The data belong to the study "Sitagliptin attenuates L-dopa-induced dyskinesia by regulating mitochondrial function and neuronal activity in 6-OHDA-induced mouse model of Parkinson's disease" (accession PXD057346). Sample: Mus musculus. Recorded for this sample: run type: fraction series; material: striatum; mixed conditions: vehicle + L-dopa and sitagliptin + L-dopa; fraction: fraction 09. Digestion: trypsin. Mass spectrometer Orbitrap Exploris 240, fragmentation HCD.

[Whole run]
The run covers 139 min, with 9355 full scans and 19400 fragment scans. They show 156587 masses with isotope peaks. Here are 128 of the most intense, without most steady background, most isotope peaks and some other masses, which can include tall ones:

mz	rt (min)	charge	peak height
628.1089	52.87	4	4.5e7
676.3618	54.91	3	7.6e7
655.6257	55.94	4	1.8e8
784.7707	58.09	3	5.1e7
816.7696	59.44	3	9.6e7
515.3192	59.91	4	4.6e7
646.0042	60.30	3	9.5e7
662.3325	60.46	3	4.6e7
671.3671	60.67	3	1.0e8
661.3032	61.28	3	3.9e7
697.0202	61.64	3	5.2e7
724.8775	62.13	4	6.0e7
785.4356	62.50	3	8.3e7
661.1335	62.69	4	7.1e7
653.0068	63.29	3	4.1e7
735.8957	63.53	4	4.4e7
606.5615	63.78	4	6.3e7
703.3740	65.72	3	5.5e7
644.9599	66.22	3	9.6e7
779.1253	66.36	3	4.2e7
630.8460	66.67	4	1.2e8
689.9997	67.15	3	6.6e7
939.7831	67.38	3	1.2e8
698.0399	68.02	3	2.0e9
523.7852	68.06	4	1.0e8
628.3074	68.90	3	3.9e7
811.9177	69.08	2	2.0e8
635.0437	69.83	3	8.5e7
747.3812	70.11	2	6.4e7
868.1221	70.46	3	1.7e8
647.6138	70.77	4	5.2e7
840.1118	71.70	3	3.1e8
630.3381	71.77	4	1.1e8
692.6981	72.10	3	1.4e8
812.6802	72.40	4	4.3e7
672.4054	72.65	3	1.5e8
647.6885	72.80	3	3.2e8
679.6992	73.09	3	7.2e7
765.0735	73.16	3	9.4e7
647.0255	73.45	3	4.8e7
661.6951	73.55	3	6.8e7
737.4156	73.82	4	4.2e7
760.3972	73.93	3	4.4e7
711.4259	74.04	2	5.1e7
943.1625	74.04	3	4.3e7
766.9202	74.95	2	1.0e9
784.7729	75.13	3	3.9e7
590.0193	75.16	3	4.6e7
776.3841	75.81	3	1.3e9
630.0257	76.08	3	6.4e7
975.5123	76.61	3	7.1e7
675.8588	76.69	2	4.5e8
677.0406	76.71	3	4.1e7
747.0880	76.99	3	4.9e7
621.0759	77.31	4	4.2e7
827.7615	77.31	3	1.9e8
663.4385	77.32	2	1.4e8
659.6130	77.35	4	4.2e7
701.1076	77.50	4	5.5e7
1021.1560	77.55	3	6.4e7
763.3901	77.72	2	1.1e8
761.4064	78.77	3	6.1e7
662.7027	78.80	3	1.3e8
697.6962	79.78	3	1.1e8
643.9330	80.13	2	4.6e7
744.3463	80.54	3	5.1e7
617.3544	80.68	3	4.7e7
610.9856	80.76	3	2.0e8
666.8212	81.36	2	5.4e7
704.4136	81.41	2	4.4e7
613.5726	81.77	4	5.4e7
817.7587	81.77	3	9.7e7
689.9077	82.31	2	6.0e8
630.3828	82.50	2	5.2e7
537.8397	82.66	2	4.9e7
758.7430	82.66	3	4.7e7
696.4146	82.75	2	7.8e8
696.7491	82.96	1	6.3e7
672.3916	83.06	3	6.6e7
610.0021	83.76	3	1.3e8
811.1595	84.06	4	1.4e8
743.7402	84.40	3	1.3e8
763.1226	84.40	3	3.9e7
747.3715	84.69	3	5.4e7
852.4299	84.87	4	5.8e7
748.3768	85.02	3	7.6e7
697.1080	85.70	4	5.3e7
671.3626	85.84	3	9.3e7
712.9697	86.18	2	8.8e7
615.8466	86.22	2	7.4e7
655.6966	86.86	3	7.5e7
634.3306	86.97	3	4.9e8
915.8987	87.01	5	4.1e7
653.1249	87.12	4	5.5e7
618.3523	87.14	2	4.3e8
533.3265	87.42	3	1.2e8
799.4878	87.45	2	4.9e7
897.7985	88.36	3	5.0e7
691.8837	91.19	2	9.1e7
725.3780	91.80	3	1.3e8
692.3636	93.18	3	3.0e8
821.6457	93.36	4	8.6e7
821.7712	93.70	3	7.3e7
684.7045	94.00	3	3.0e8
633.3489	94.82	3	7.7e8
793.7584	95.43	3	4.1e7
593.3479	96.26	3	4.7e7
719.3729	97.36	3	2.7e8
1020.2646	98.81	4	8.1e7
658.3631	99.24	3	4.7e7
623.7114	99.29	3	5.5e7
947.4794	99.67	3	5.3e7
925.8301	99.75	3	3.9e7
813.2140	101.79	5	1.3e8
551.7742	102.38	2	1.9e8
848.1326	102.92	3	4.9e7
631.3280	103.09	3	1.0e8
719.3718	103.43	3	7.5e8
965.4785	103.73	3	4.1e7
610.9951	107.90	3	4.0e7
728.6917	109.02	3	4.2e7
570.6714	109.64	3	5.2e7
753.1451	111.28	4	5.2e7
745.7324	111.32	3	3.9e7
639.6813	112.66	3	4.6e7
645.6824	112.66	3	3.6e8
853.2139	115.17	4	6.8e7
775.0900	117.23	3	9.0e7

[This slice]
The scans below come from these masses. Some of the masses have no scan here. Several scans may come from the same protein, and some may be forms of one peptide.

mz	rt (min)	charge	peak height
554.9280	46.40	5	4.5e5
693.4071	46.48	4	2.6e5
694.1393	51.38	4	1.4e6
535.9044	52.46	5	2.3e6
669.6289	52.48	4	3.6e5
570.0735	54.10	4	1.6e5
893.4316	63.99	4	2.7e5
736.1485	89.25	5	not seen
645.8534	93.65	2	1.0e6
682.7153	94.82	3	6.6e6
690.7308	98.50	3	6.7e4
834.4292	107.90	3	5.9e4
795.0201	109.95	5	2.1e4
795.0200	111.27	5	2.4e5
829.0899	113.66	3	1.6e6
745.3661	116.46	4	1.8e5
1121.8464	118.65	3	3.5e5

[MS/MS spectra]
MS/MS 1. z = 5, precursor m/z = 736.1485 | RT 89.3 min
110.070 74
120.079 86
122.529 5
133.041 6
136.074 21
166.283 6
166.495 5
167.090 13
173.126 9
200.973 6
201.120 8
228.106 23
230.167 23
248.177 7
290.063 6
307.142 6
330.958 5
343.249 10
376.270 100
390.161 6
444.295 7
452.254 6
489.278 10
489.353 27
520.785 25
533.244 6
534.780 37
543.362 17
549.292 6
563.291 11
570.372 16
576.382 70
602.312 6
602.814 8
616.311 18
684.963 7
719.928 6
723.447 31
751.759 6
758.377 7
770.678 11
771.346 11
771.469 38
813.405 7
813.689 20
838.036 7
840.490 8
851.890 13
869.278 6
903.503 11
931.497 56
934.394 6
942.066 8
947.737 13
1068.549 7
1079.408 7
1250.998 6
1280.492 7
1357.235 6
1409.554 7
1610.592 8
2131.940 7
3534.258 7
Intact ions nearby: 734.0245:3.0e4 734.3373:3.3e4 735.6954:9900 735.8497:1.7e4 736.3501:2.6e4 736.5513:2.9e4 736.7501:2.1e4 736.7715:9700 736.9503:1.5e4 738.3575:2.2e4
Candidates:
  (tmt)-TLVLDC(cam)HYPEDEIGH(cam)EDEAESDIFSIK(tmt), more likely than not
Assigned peaks:
110.070: imm. H
120.079: imm. F
133.041: imm. C(cam)
136.074: imm. Y
173.126: int SI-CO
201.120: int SI
230.167: whole tag
376.270: y1
390.161: int YPE
444.295: b2
489.353: y2
534.780: b7++
543.362: b3
576.382: y3
616.311: b8++
723.447: y4
770.678: b17+++
771.469: b5
813.689: b18+++
903.503: a6
931.497: b6
947.737: b22+++
1068.549: b7

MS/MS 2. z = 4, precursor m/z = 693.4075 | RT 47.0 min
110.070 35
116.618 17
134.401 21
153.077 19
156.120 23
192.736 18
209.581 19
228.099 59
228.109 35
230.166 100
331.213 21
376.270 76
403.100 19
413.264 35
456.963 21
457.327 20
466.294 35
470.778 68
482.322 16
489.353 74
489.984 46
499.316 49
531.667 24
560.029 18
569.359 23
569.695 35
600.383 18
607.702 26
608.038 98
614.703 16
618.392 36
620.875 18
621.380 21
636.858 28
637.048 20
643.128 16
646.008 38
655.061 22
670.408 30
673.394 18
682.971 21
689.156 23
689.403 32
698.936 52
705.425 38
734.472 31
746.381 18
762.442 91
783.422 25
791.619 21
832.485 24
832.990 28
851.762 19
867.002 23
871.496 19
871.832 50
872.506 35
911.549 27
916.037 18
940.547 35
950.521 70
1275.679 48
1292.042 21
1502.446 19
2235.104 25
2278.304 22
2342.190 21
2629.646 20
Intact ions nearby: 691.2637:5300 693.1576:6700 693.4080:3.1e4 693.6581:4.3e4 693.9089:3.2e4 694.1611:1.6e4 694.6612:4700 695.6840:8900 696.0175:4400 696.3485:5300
Candidates:
  (tmt)-TK(tmt)HDVK(tmt)VPLDSTGSELK(tmt), almost certain
Assigned peaks:
110.070: imm. H
230.166: whole tag
331.213: b1
376.270: y1
413.264: b3++
457.327: int VK(tmt)
466.294: b6+++
470.778: b4++
489.353: y2
499.316: b7+++
531.667: b8+++
569.359: b9+++
569.695: b9+++ iso1
600.383: y3-H2O
607.702: b10+++
618.392: y3
689.156: parent-NH3++++
689.403: b13+++
698.936: b6++
705.425: y4
762.442: y5
916.037: y13++
940.547: b4
950.521: y7
1275.679: y10

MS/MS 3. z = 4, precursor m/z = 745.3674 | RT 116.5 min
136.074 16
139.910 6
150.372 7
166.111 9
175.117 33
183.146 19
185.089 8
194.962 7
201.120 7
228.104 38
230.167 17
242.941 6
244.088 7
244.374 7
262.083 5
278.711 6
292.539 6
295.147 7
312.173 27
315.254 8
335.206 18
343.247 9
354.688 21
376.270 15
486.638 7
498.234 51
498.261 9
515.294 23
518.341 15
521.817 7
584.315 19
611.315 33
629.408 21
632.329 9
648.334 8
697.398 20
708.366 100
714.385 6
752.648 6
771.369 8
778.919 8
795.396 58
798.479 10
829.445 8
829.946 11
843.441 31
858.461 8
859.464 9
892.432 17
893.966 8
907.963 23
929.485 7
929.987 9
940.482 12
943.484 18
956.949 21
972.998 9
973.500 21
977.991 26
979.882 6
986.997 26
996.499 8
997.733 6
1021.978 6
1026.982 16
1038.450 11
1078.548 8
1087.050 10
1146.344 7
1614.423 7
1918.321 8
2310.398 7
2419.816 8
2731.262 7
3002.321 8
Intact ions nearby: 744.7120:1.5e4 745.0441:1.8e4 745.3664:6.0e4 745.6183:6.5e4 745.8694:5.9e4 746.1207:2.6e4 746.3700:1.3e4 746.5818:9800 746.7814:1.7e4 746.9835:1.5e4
Candidates:
  (tmt)-LGDS(ph)LQDLYRALEEASLSPLGEHR, almost certain
Assigned peaks:
136.074: imm. Y
175.117: y1
185.089: int SP
201.120: int SL
230.167: whole tag
244.088: int QD
295.147: y2-NH3
312.173: y2
315.254: a1
343.247: b1
354.688: y6++
498.234: y4
498.261: y9++
515.294: b3
584.315: b4-H3PO4
611.315: y5
697.398: b5-H3PO4
708.366: y6
771.369: b11++
778.919: b12-H3PO4++
795.396: y7
843.441: b13-H3PO4++
892.432: b13++
907.963: b14-H3PO4++
940.482: b7-H3PO4
943.484: b15-H3PO4++
956.949: b14++
986.997: b16-H3PO4++
1026.982: b16-H2O++
1038.450: b7
1087.050: b18-H3PO4++

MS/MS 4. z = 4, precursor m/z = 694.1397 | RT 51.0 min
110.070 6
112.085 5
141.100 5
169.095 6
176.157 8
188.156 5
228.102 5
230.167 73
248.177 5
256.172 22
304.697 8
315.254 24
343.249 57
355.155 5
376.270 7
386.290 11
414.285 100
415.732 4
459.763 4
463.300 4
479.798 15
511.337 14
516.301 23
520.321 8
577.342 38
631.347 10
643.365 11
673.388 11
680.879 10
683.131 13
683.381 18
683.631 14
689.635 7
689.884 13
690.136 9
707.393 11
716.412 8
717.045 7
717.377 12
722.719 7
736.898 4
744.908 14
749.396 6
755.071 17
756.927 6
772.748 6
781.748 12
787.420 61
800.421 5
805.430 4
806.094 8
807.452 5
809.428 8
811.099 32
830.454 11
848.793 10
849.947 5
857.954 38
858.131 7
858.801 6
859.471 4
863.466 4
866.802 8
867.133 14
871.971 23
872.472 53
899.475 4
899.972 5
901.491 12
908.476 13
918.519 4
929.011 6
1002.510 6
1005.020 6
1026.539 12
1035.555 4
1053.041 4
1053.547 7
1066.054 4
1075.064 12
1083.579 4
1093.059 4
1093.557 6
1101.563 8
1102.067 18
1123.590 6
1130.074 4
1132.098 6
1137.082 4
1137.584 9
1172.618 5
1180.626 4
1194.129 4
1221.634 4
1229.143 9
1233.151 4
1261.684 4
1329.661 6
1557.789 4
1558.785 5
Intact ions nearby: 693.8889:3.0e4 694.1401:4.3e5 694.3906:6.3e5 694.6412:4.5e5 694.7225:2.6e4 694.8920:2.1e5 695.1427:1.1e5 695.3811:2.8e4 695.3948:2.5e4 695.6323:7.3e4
Candidates:
  (tmt)-LAPPPPRTPEQVTEIANRGGSK(tmt), almost certain
Assigned peaks:
112.085: imm. R-NH3
141.100: int AP-CO
169.095: int AP
230.167: whole tag
315.254: a1
343.249: b1
355.155: int PEQ
376.270: y1
386.290: a2
414.285: b2
415.732: y6-NH3++
459.763: y7++
463.300: y2
479.798: b7++
511.337: b3
516.301: y8++
520.321: y3
577.342: y4
631.347: y10++
643.365: b10++
680.879: y11++
689.635: parent-H2O++++
689.884: parent-NH3++++
690.136: parent-NH3++++ iso1
707.393: b11++
716.412: y5-NH3
722.719: y18+++
744.908: y12++
755.071: y19+++
756.927: b12++
787.420: y20+++
800.421: y13-H2O++
807.452: b13++
809.428: y13++
811.099: y21+++
830.454: y6-NH3
857.954: y14++
863.466: b14-NH3++
871.971: b14++
899.475: y15-H2O++
899.972: y15-NH3++
901.491: y7-NH3
908.476: y15++
918.519: y7
1026.539: y17-NH3++
1075.064: y18-NH3++
1083.579: y18++
1123.590: y19-NH3++
1132.098: y19++
1180.626: y20++
1261.684: y10

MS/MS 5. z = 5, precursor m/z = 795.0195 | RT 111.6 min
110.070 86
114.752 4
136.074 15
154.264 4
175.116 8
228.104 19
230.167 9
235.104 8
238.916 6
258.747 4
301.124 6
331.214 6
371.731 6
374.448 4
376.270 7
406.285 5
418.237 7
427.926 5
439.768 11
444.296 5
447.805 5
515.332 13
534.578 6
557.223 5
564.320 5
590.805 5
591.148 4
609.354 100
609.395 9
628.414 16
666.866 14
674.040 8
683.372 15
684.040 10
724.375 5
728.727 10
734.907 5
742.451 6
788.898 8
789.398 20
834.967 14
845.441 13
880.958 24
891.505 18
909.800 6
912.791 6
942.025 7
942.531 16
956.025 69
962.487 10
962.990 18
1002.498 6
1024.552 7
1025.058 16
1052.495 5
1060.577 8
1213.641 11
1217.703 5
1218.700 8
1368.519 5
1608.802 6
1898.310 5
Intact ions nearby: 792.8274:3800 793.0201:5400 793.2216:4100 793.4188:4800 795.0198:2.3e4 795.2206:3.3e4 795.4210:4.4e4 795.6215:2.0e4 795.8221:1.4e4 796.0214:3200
Candidates:
  (tmt)-TIALNQVEDVRTVLEHYALEDDPLEAFK(tmt)QR, almost certain
Assigned peaks:
110.070: imm. H
136.074: imm. Y
175.116: y1
230.167: whole tag
235.104: int YA
301.124: int HY
331.214: b1
439.768: y5++
444.296: b2
515.332: b3
609.354: y8++
628.414: b4
666.866: y9++
683.372: b16+++
724.375: y10++
734.907: b11++
742.451: b5
788.898: y11++
834.967: b13++
845.441: y12++
880.958: y13++
891.505: b14++
956.025: b15++
962.487: y14++
962.990: y14++ iso1
1024.552: b16++
1025.058: b16++ iso1
1213.641: b9
1217.703: y8
1218.700: y8 iso1

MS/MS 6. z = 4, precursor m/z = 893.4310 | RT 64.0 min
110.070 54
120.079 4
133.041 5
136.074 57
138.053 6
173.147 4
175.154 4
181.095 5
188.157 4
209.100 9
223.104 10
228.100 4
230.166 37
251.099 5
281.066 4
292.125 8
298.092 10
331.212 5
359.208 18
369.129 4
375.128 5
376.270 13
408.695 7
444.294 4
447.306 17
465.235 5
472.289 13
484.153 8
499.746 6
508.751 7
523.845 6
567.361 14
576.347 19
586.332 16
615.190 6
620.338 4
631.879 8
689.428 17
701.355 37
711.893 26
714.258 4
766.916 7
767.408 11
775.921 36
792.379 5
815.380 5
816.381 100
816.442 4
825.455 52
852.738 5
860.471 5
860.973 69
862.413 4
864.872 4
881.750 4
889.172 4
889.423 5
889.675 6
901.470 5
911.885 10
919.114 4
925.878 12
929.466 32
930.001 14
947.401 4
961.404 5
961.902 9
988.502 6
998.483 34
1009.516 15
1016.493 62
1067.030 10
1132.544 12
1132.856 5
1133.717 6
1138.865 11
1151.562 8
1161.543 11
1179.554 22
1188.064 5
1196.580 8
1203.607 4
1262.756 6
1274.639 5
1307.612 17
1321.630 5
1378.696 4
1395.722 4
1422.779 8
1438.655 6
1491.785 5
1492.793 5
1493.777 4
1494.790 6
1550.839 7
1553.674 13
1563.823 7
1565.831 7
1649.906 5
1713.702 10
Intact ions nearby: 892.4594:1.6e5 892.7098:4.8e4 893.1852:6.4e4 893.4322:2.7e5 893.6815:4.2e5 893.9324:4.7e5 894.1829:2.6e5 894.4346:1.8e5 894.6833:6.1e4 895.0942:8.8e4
Candidates:
  (tmt)-EINDDLSYQMDC(cam)HAVQC(cam)ESK(tmt)LEAK(tmt), almost certain
Assigned peaks:
110.070: imm. H
133.041: imm. C(cam)
136.074: imm. Y
209.100: int HA
223.104: int SY-CO
230.166: whole tag
251.099: int SY
292.125: int YQ
298.092: int C(cam)H
331.212: a1
359.208: b1
369.129: int C(cam)HA
375.128: int QMD
376.270: y1
444.294: a2
447.306: y2
472.289: b2
484.153: int DC(cam)HA
523.845: y5++
567.361: y6++
576.347: y3
586.332: b3
631.879: y7++
689.428: y4
701.355: b4
711.893: y8++
766.916: y9-H2O++
767.408: y9-NH3++
775.921: y9++
816.381: b5
825.455: y10++
860.973: y11++
889.172: parent-NH3++++
889.423: parent-NH3++++ iso1
889.675: parent-NH3++++ iso2
901.470: a6
919.114: y19+++
925.878: b13++
929.466: b6
961.404: b14++
961.902: b14++ iso1
988.502: a7
998.483: b7-H2O
1009.516: y13++
1016.493: b7
1067.030: y14++
1132.544: y15++
1133.717: y6
1151.562: a8
1161.543: b8-H2O
1179.554: b8
1188.064: y16-NH3++
1196.580: y16++
1262.756: y7
1307.612: b9
1321.630: y18++
1422.779: y8
1438.655: b10
1550.839: y9
1553.674: b11
1649.906: y10
1713.702: b12

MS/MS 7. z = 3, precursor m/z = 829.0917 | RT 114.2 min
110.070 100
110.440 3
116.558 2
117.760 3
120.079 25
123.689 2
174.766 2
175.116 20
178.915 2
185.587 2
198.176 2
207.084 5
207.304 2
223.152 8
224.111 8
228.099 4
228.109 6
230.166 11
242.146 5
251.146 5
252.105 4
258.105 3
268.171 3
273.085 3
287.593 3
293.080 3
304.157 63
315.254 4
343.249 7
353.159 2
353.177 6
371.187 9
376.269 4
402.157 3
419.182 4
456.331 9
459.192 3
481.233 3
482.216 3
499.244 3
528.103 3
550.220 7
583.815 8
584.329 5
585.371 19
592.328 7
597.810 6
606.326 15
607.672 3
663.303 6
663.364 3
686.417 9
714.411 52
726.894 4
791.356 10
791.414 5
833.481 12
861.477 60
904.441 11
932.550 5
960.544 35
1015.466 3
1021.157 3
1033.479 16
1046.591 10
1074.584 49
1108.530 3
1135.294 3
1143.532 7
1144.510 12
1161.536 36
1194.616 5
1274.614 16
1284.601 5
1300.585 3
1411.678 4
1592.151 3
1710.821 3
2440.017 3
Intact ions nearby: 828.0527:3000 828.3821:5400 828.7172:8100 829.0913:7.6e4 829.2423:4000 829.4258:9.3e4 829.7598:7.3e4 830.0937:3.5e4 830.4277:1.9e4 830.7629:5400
Candidates:
  (tmt)-LLEEFVNHIQELQIMDER, almost certain
Assigned peaks:
110.070: imm. H
120.079: imm. F
175.116: y1
223.152: int HI-CO
224.111: int NH-CO
230.166: whole tag
242.146: int IQ
251.146: int HI
252.105: int NH
258.105: int QE
304.157: y2
315.254: a1
343.249: b1
353.177: int IQE-H2O
371.187: int IQE
402.157: y3-NH3
419.182: y3
456.331: b2
499.244: int QELQ
550.220: y4
585.371: b3
597.810: b8-NH3++
606.326: b8++
663.303: y5
686.417: a4
714.411: b4
726.894: b10++
791.356: y6
791.414: b11++
833.481: a5
861.477: b5
904.441: y7
932.550: a6
960.544: b6
1015.466: y16++
1033.479: y8
1046.591: a7
1074.584: b7
1143.532: y9-H2O
1144.510: y9-NH3
1161.536: y9
1194.616: b8-NH3
1274.614: y10
1411.678: y11

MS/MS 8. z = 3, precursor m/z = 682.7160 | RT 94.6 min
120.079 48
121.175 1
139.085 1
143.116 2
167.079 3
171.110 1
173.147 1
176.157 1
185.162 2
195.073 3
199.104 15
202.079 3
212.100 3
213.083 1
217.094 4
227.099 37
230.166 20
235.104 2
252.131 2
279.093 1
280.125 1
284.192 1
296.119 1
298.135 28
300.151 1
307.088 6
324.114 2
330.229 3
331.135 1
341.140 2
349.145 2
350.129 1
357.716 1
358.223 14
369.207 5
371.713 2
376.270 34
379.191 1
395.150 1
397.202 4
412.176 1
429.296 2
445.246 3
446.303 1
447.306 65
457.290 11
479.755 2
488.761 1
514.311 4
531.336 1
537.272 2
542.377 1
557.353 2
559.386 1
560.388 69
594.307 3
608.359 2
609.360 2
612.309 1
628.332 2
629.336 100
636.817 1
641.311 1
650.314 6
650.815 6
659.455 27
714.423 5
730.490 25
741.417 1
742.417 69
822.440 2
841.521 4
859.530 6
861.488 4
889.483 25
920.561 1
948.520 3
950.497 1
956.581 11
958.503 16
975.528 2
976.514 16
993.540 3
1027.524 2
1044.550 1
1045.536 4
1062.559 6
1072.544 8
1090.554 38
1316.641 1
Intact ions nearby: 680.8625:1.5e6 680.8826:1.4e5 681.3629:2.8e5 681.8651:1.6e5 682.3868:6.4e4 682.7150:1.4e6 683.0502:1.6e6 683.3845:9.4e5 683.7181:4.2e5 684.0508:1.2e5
Candidates:
  (tmt)-QVGDIFSNPEAVLAK(tmt), almost certain
Assigned peaks:
120.079: imm. F
143.116: int AV-CO
171.110: int AV
199.104: int PE-CO
202.079: int SN
212.100: int NP
217.094: int FS-H2O
227.099: int PE
230.166: whole tag
235.104: int FS
280.125: int PEA-H2O
284.192: int AVL
298.135: int PEA
300.151: int EAV
330.229: a1
331.135: int FSN-H2O
341.140: int NPE
349.145: int FSN
358.223: b1
376.270: y1
397.202: int PEAV
412.176: int NPEA
429.296: a2
447.306: y2
457.290: b2
514.311: b3
542.377: y3-H2O
560.388: y3
612.309: b4-NH3
629.336: b4
659.455: y4
714.423: a5
730.490: y5
742.417: b5
841.521: y6-H2O
859.530: y6
861.488: a6
889.483: b6
948.520: a7
956.581: y7
958.503: b7-H2O
976.514: b7
1062.559: a8
1072.544: b8-H2O
1090.554: b8
1316.641: b10

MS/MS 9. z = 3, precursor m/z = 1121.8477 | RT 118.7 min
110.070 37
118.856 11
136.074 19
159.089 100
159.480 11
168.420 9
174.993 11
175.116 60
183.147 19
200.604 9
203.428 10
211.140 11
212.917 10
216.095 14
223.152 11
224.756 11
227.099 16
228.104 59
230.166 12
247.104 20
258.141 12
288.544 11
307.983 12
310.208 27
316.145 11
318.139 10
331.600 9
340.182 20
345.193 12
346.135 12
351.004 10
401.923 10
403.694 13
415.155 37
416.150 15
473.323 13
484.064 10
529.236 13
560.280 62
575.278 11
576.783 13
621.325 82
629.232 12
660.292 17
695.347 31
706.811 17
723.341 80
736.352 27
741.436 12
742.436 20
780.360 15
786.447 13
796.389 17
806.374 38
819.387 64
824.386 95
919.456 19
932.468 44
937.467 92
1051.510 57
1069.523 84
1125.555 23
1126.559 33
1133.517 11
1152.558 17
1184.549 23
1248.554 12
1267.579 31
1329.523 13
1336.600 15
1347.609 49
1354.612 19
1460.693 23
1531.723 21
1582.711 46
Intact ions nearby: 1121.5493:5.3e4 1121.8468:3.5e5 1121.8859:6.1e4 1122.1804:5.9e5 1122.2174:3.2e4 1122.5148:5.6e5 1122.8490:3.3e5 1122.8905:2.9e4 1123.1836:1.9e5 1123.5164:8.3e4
Candidates:
  (tmt)-DTNYTLNTDSLDWALYDHLM(ox)DFLADR, almost certain
Assigned peaks:
110.070: imm. H
136.074: imm. Y
159.089: imm. W
175.116: y1
216.095: int TN
230.166: whole tag
316.145: int DSL
345.193: b1
416.150: int YDH
529.236: int LYDH
560.280: b3
621.325: y5
695.347: a4
723.341: b4
736.352: y6
796.389: a5
806.374: b5-H2O
819.387: y7-CH4SO
824.386: b5
919.456: b6-H2O
932.468: y8-CH4SO
937.467: b6
1051.510: b7
1069.523: y9-CH4SO
1133.517: y9
1152.558: b8
1184.549: y10-CH4SO
1248.554: y10
1267.579: b9
1336.600: b10-H2O
1347.609: y11-CH4SO
1354.612: b10
1460.693: y12-CH4SO
1531.723: y13-CH4SO
1582.711: b12

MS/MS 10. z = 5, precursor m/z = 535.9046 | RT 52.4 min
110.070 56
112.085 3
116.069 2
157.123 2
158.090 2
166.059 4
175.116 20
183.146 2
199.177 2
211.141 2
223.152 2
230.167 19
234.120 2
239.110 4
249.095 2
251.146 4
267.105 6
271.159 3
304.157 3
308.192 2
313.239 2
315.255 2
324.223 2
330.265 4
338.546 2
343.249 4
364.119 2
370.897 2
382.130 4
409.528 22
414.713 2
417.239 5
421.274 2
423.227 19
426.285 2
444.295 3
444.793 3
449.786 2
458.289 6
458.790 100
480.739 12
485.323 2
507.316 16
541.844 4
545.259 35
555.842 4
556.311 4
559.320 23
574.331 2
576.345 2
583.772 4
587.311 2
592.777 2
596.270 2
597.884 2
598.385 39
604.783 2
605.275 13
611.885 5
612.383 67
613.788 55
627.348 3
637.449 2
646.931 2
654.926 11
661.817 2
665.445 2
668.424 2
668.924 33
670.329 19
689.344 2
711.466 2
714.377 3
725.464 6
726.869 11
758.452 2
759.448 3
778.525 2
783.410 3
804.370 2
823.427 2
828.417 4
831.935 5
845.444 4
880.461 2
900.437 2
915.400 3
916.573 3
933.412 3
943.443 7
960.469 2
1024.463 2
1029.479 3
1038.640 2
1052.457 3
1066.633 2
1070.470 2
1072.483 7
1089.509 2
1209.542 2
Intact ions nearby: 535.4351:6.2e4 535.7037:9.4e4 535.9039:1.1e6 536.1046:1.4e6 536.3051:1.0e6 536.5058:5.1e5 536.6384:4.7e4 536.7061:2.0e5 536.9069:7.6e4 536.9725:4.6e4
Candidates:
  (tmt)-LTDK(tmt)PPLLIHEDNSARIER, almost certain
Assigned peaks:
110.070: imm. H
112.085: imm. R-NH3
158.090: y1-NH3
175.116: y1
183.146: int PL-CO
211.141: int PL
223.152: int IH-CO
230.167: whole tag
239.110: int HE-CO
249.095: int HE-H2O
251.146: int IH
267.105: int HE
304.157: y2
308.192: int PPL
315.255: a1
324.223: int PLL
343.249: b1
364.119: int HED-H2O
382.130: int HED
409.528: y10+++
414.713: y7-NH3++
417.239: y3
421.274: int PPLL
423.227: y7++
426.285: b2-H2O
444.295: b2
449.786: b4-H2O++
458.790: b4++
480.739: y8++
507.316: b5++
545.259: y9++
555.842: b6++
556.311: y4-NH3
559.320: b3
574.331: int TDK(tmt)
587.311: y15+++
604.783: y10-H2O++
605.275: y10-NH3++
612.383: b7++
613.788: y10++
627.348: y5-NH3
661.817: y11-NH3++
665.445: int K(tmt)PPL
668.924: b8++
670.329: y11++
714.377: y6-NH3
725.464: b9++
726.869: y12++
783.410: y13++
823.427: y14-NH3++
828.417: y7-NH3
831.935: y14++
845.444: y7
880.461: y15++
916.573: b4
943.443: y8-NH3
960.469: y8
1072.483: y9-NH3
1089.509: y9
1209.542: y10-NH3

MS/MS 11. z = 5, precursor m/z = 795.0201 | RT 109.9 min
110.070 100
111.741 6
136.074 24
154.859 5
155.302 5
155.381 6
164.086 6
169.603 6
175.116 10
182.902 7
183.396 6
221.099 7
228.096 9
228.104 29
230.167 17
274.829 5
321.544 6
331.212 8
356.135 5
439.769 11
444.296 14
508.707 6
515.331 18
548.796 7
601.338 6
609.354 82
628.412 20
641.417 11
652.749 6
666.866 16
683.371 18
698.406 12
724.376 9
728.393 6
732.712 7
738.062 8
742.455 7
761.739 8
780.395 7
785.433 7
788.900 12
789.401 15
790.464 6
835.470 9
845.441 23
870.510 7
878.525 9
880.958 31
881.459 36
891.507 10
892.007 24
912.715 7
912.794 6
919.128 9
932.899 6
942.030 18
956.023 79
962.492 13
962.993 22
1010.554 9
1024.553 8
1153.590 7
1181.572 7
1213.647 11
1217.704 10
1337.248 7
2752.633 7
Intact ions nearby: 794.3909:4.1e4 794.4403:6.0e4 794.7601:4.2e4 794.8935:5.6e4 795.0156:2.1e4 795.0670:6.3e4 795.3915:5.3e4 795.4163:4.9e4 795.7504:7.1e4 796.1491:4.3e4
Same precursor as scan 5, but 2 min earlier. Shared peaks include that scan's y8, y8++, y9++, y10++, y11++, y12++, y13++ and y14++.
Candidates:
  (tmt)-TIALNQVEDVRTVLEHYALEDDPLEAFK(tmt)QR, almost certain
Assigned peaks:
110.070: imm. H
136.074: imm. Y
175.116: y1
230.167: whole tag
331.212: b1
439.769: y5++
444.296: b2
515.331: b3
609.354: y8++
628.412: b4
666.866: y9++
683.371: b16+++
724.376: y10++
742.455: b5
780.395: y11-NH3++
785.433: b12++
788.900: y11++
789.401: y11++ iso1
790.464: y4-NH3
845.441: y12++
870.510: b6
878.525: y5
880.958: y13++
881.459: y13++ iso1
891.507: b14++
956.023: b15++
962.492: y14++
962.993: y14++ iso1
1024.553: b16++
1213.647: b9
1217.704: y8

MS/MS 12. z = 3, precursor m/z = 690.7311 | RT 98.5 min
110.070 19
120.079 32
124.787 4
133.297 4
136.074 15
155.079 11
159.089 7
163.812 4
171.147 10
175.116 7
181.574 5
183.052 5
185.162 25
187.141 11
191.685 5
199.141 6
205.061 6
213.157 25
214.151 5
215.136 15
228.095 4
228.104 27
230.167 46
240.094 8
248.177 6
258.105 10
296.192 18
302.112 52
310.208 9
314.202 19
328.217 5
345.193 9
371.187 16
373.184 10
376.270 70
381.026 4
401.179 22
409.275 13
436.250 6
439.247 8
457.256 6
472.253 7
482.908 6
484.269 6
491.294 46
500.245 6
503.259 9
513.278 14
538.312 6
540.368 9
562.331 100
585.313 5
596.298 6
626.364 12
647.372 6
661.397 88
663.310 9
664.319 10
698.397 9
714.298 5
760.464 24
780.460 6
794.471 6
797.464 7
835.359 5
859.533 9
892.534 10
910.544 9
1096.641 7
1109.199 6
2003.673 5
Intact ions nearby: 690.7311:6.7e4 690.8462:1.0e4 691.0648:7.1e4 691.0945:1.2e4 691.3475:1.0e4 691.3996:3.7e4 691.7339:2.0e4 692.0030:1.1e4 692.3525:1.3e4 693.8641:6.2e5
Candidates:
  VLTILEQIPGM(ox)VVVADK(tmt), more likely than not
  VLTILEQIP(ox)GMVVVADK(tmt), less likely
The site of the modification is ambiguous.
Assigned peaks for the leading candidate:
155.079: int PG
171.147: int VV-CO
185.162: a2
187.141: int LT-CO
199.141: int VV
205.061: int GM(ox)
213.157: b2
215.136: int LT
230.167: whole tag
240.094: int EQ-H2O
258.105: int EQ
296.192: b3-H2O
302.112: int PGM(ox)
310.208: int LTI-H2O
314.202: b3
328.217: int LTI
371.187: int LEQ
376.270: y1
401.179: int PGM(ox)V
409.275: b4-H2O
457.256: int TILE
484.269: int ILEQ
491.294: y2
500.245: int PGM(ox)VV
540.368: b5
562.331: y3
661.397: y4
760.464: y5
797.464: b7
859.533: y6
892.534: b8-H2O
910.544: b8
1096.641: y9-CH4SO

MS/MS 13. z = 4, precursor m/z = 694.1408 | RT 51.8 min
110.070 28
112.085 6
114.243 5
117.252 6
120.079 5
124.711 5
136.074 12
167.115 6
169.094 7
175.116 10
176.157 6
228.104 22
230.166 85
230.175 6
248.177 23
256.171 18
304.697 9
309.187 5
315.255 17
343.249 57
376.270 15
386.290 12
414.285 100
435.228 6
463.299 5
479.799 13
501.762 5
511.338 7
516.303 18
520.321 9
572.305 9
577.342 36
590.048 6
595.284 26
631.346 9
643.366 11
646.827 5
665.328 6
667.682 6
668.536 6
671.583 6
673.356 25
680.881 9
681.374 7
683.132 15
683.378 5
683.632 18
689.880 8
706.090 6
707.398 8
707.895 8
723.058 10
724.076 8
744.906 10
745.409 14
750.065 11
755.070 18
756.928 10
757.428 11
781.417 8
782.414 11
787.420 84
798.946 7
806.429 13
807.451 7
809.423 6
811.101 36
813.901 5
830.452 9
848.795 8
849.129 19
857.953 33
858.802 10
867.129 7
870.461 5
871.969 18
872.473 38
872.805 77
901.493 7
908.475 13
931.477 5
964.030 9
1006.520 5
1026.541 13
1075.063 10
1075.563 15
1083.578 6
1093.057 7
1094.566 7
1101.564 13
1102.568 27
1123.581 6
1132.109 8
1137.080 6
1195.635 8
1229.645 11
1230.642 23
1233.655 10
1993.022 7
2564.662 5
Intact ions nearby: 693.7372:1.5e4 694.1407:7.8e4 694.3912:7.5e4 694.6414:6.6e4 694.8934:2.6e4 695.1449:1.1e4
The same precursor as scan 4. Shared peaks include scan 4's y13++, y14++, y15++, y18++, y19++, y19+++, y20+++ and y21+++.
Candidates:
  (tmt)-LAPPPPRTPEQVTEIANRGGSK(tmt), almost certain
Assigned peaks:
112.085: imm. R-NH3
169.094: int AP
230.166: whole tag
315.255: a1
343.249: b1
376.270: y1
386.290: a2
414.285: b2
463.299: y2
479.799: b7++
511.338: b3
516.303: y8++
520.321: y3
572.305: y14+++
577.342: y4
631.346: y10++
643.366: b10++
680.881: y11++
689.880: parent-NH3++++
707.398: b11++
707.895: b11++ iso1
744.906: y12++
745.409: y12++ iso1
755.070: y19+++
756.928: b12++
757.428: b12++ iso1
787.420: y20+++
798.946: b13-NH3++
807.451: b13++
809.423: y13++
811.101: y21+++
830.452: y6-NH3
857.953: y14++
871.969: b14++
901.493: y7-NH3
908.475: y15++
964.030: b16++
1026.541: y17-NH3++
1075.063: y18-NH3++
1075.563: y18-NH3++ iso1
1083.578: y18++
1123.581: y19-NH3++
1132.109: y19++

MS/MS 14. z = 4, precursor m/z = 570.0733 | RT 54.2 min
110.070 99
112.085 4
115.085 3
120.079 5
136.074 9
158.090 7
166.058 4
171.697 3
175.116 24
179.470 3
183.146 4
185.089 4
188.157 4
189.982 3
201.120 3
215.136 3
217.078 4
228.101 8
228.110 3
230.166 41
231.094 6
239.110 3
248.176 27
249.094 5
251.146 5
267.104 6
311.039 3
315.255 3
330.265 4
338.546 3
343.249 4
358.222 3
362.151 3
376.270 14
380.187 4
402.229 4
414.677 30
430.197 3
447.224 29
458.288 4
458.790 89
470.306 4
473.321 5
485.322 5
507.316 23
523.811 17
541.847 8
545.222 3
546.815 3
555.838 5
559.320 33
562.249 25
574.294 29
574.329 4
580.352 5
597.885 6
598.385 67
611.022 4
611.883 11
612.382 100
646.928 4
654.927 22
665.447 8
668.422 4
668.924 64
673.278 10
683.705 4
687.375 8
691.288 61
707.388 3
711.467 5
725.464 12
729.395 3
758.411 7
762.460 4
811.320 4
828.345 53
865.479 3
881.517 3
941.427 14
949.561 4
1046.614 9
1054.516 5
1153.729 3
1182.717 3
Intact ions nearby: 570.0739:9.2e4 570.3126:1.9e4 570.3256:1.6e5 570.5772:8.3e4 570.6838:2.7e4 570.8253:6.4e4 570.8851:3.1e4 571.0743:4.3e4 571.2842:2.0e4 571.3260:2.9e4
Against scan 10, this peptide measures about 398.22 Da lighter. The peaks in common include scan 10's b3, b4++, b5++, b6++, b7++, b8++, b9++ and y1. Moved by the same mass, divided by the ion's charge: that scan's y7 to 447.224 (y4 here), y8 to 562.249 (y5 here), y9 to 691.288 (y6 here), y10++ to 414.677 (y7++ here).
Candidates:
  (tmt)-LTDK(tmt)PPLLIHEDNSAR, almost certain
Assigned peaks:
110.070: imm. H
112.085: imm. R-NH3
158.090: y1-NH3
175.116: y1
217.078: int TD
230.166: whole tag
239.110: int HE-CO
249.094: int HE-H2O
251.146: int IH
267.104: int HE
315.255: a1
343.249: b1
380.187: int IHE
414.677: y7++
430.197: y4-NH3
447.224: y4
458.790: b4++
507.316: b5++
545.222: y5-NH3
555.838: b6++
559.320: b3
562.249: y5
574.329: int TDK(tmt)
611.022: b12+++
612.382: b7++
665.447: int K(tmt)PPL
668.924: b8++
673.278: y6-H2O
691.288: y6
725.464: b9++
811.320: y7-NH3
828.345: y7
941.427: y8
1054.516: y9

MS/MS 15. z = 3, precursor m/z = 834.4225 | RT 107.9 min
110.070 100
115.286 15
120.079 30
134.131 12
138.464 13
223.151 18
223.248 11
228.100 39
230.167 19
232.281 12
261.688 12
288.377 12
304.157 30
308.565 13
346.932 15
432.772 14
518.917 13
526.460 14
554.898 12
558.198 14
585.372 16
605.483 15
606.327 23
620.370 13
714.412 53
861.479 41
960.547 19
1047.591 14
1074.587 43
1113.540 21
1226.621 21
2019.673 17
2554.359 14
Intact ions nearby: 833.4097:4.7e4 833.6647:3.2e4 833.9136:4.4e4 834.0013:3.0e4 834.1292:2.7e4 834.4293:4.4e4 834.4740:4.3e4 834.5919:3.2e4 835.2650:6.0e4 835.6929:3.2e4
Compared with scan 7, this peptide measures about 15.99 Da heavier. Shared peaks include scan 7's b3, b4, b5, b6, b7, b8++ and y2.
Candidates:
  (tmt)-LLEEFVNHIQELQIM(ox)DER, highly likely
Assigned peaks:
110.070: imm. H
120.079: imm. F
230.167: whole tag
304.157: y2
585.372: b3
606.327: b8++
714.412: b4
861.479: b5
960.547: b6
1074.587: b7
1113.540: y9-CH4SO
1226.621: y10-CH4SO

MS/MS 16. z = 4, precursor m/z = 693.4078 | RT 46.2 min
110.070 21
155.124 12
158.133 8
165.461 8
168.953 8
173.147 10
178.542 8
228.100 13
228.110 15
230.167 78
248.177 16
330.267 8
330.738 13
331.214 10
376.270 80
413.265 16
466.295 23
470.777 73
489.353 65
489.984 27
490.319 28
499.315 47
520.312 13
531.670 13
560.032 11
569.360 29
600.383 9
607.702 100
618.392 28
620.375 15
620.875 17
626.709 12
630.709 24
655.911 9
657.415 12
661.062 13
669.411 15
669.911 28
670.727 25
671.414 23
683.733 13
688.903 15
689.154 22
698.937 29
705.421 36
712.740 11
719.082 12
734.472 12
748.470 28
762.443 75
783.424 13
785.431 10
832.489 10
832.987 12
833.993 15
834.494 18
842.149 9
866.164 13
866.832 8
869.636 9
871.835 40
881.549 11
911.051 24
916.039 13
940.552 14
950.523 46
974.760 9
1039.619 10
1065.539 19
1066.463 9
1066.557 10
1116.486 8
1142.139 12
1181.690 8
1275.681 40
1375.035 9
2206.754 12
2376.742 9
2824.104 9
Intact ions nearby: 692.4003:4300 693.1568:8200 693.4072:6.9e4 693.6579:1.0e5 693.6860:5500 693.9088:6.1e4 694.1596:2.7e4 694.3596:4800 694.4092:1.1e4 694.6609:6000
Same precursor as scan 2. Shared peaks include that scan's y1, y2, y3, y4, y5, y7, y10 and y13++.
Candidates:
  (tmt)-TK(tmt)HDVK(tmt)VPLDSTGSELK(tmt), almost certain
Assigned peaks:
110.070: imm. H
230.167: whole tag
331.214: b1
376.270: y1
413.265: b3++
466.295: b6+++
470.777: b4++
489.353: y2
499.315: b7+++
520.312: b5++
531.670: b8+++
569.360: b9+++
600.383: y3-H2O
607.702: b10+++
618.392: y3
688.903: parent-H2O++++
689.154: parent-NH3++++
698.937: b6++
705.421: y4
748.470: b7++
762.443: y5
911.051: b10++
916.039: y13++
940.552: b4
950.523: y7
1039.619: b5
1065.539: y8
1275.681: y10

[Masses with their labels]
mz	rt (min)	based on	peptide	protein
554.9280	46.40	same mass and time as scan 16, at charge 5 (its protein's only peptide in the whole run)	(tmt)-TK(tmt)HDVK(tmt)VPLDSTGSELK(tmt)	Ubfd1 (rests on one peptide)
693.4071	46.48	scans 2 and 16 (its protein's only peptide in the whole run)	(tmt)-TK(tmt)HDVK(tmt)VPLDSTGSELK(tmt)	Ubfd1 (rests on one peptide)
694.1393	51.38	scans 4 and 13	(tmt)-LAPPPPRTPEQVTEIANRGGSK(tmt)	Timm50
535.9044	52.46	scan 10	(tmt)-LTDK(tmt)PPLLIHEDNSARIER	Shroom2
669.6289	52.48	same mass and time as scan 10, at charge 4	(tmt)-LTDK(tmt)PPLLIHEDNSARIER	Shroom2
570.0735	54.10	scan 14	(tmt)-LTDK(tmt)PPLLIHEDNSAR	Shroom2
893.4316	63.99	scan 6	(tmt)-EINDDLSYQMDC(cam)HAVQC(cam)ESK(tmt)LEAK(tmt)	Pid1
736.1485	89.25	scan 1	(tmt)-TLVLDC(cam)HYPEDEIGH(cam)EDEAESDIFSIK(tmt) (uncertain)	C1qbp, if the peptide is right
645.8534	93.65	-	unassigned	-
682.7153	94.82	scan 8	(tmt)-QVGDIFSNPEAVLAK(tmt)	Exoc5
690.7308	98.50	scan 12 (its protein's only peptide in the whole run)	VLTILEQIPGM(ox)VVVADK(tmt) (site uncertain)	Plbd2 (rests on one peptide)
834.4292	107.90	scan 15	(tmt)-LLEEFVNHIQELQIM(ox)DER	Exoc5
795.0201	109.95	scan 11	(tmt)-TIALNQVEDVRTVLEHYALEDDPLEAFK(tmt)QR	Timm50
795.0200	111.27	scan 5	(tmt)-TIALNQVEDVRTVLEHYALEDDPLEAFK(tmt)QR	Timm50
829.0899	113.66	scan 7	(tmt)-LLEEFVNHIQELQIMDER	Exoc5
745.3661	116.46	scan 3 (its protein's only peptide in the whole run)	(tmt)-LGDS(ph)LQDLYRALEEASLSPLGEHR	Cnksr2 (rests on one peptide)
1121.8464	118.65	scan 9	(tmt)-DTNYTLNTDSLDWALYDHLM(ox)DFLADR	C1qbp

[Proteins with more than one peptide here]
- Scans 4, 5, 11 and 13: 2 peptides of Mitochondrial import inner membrane translocase subunit TIM50 (Timm50, Q9D880). These scans cover residues 26-47 and 285-314 of its 353 residues.
- Scans 7, 8 and 15: 2 peptides of Exocyst complex component 5 (Exoc5, Q3TPX4). These scans cover residues 42-59 and 260-274 of its 708 residues.
- Scans 10 and 14: 2 peptides of Protein Shroom2 (Shroom2, A2ALU4). These scans cover residues 1051-1069 of its 1481 residues.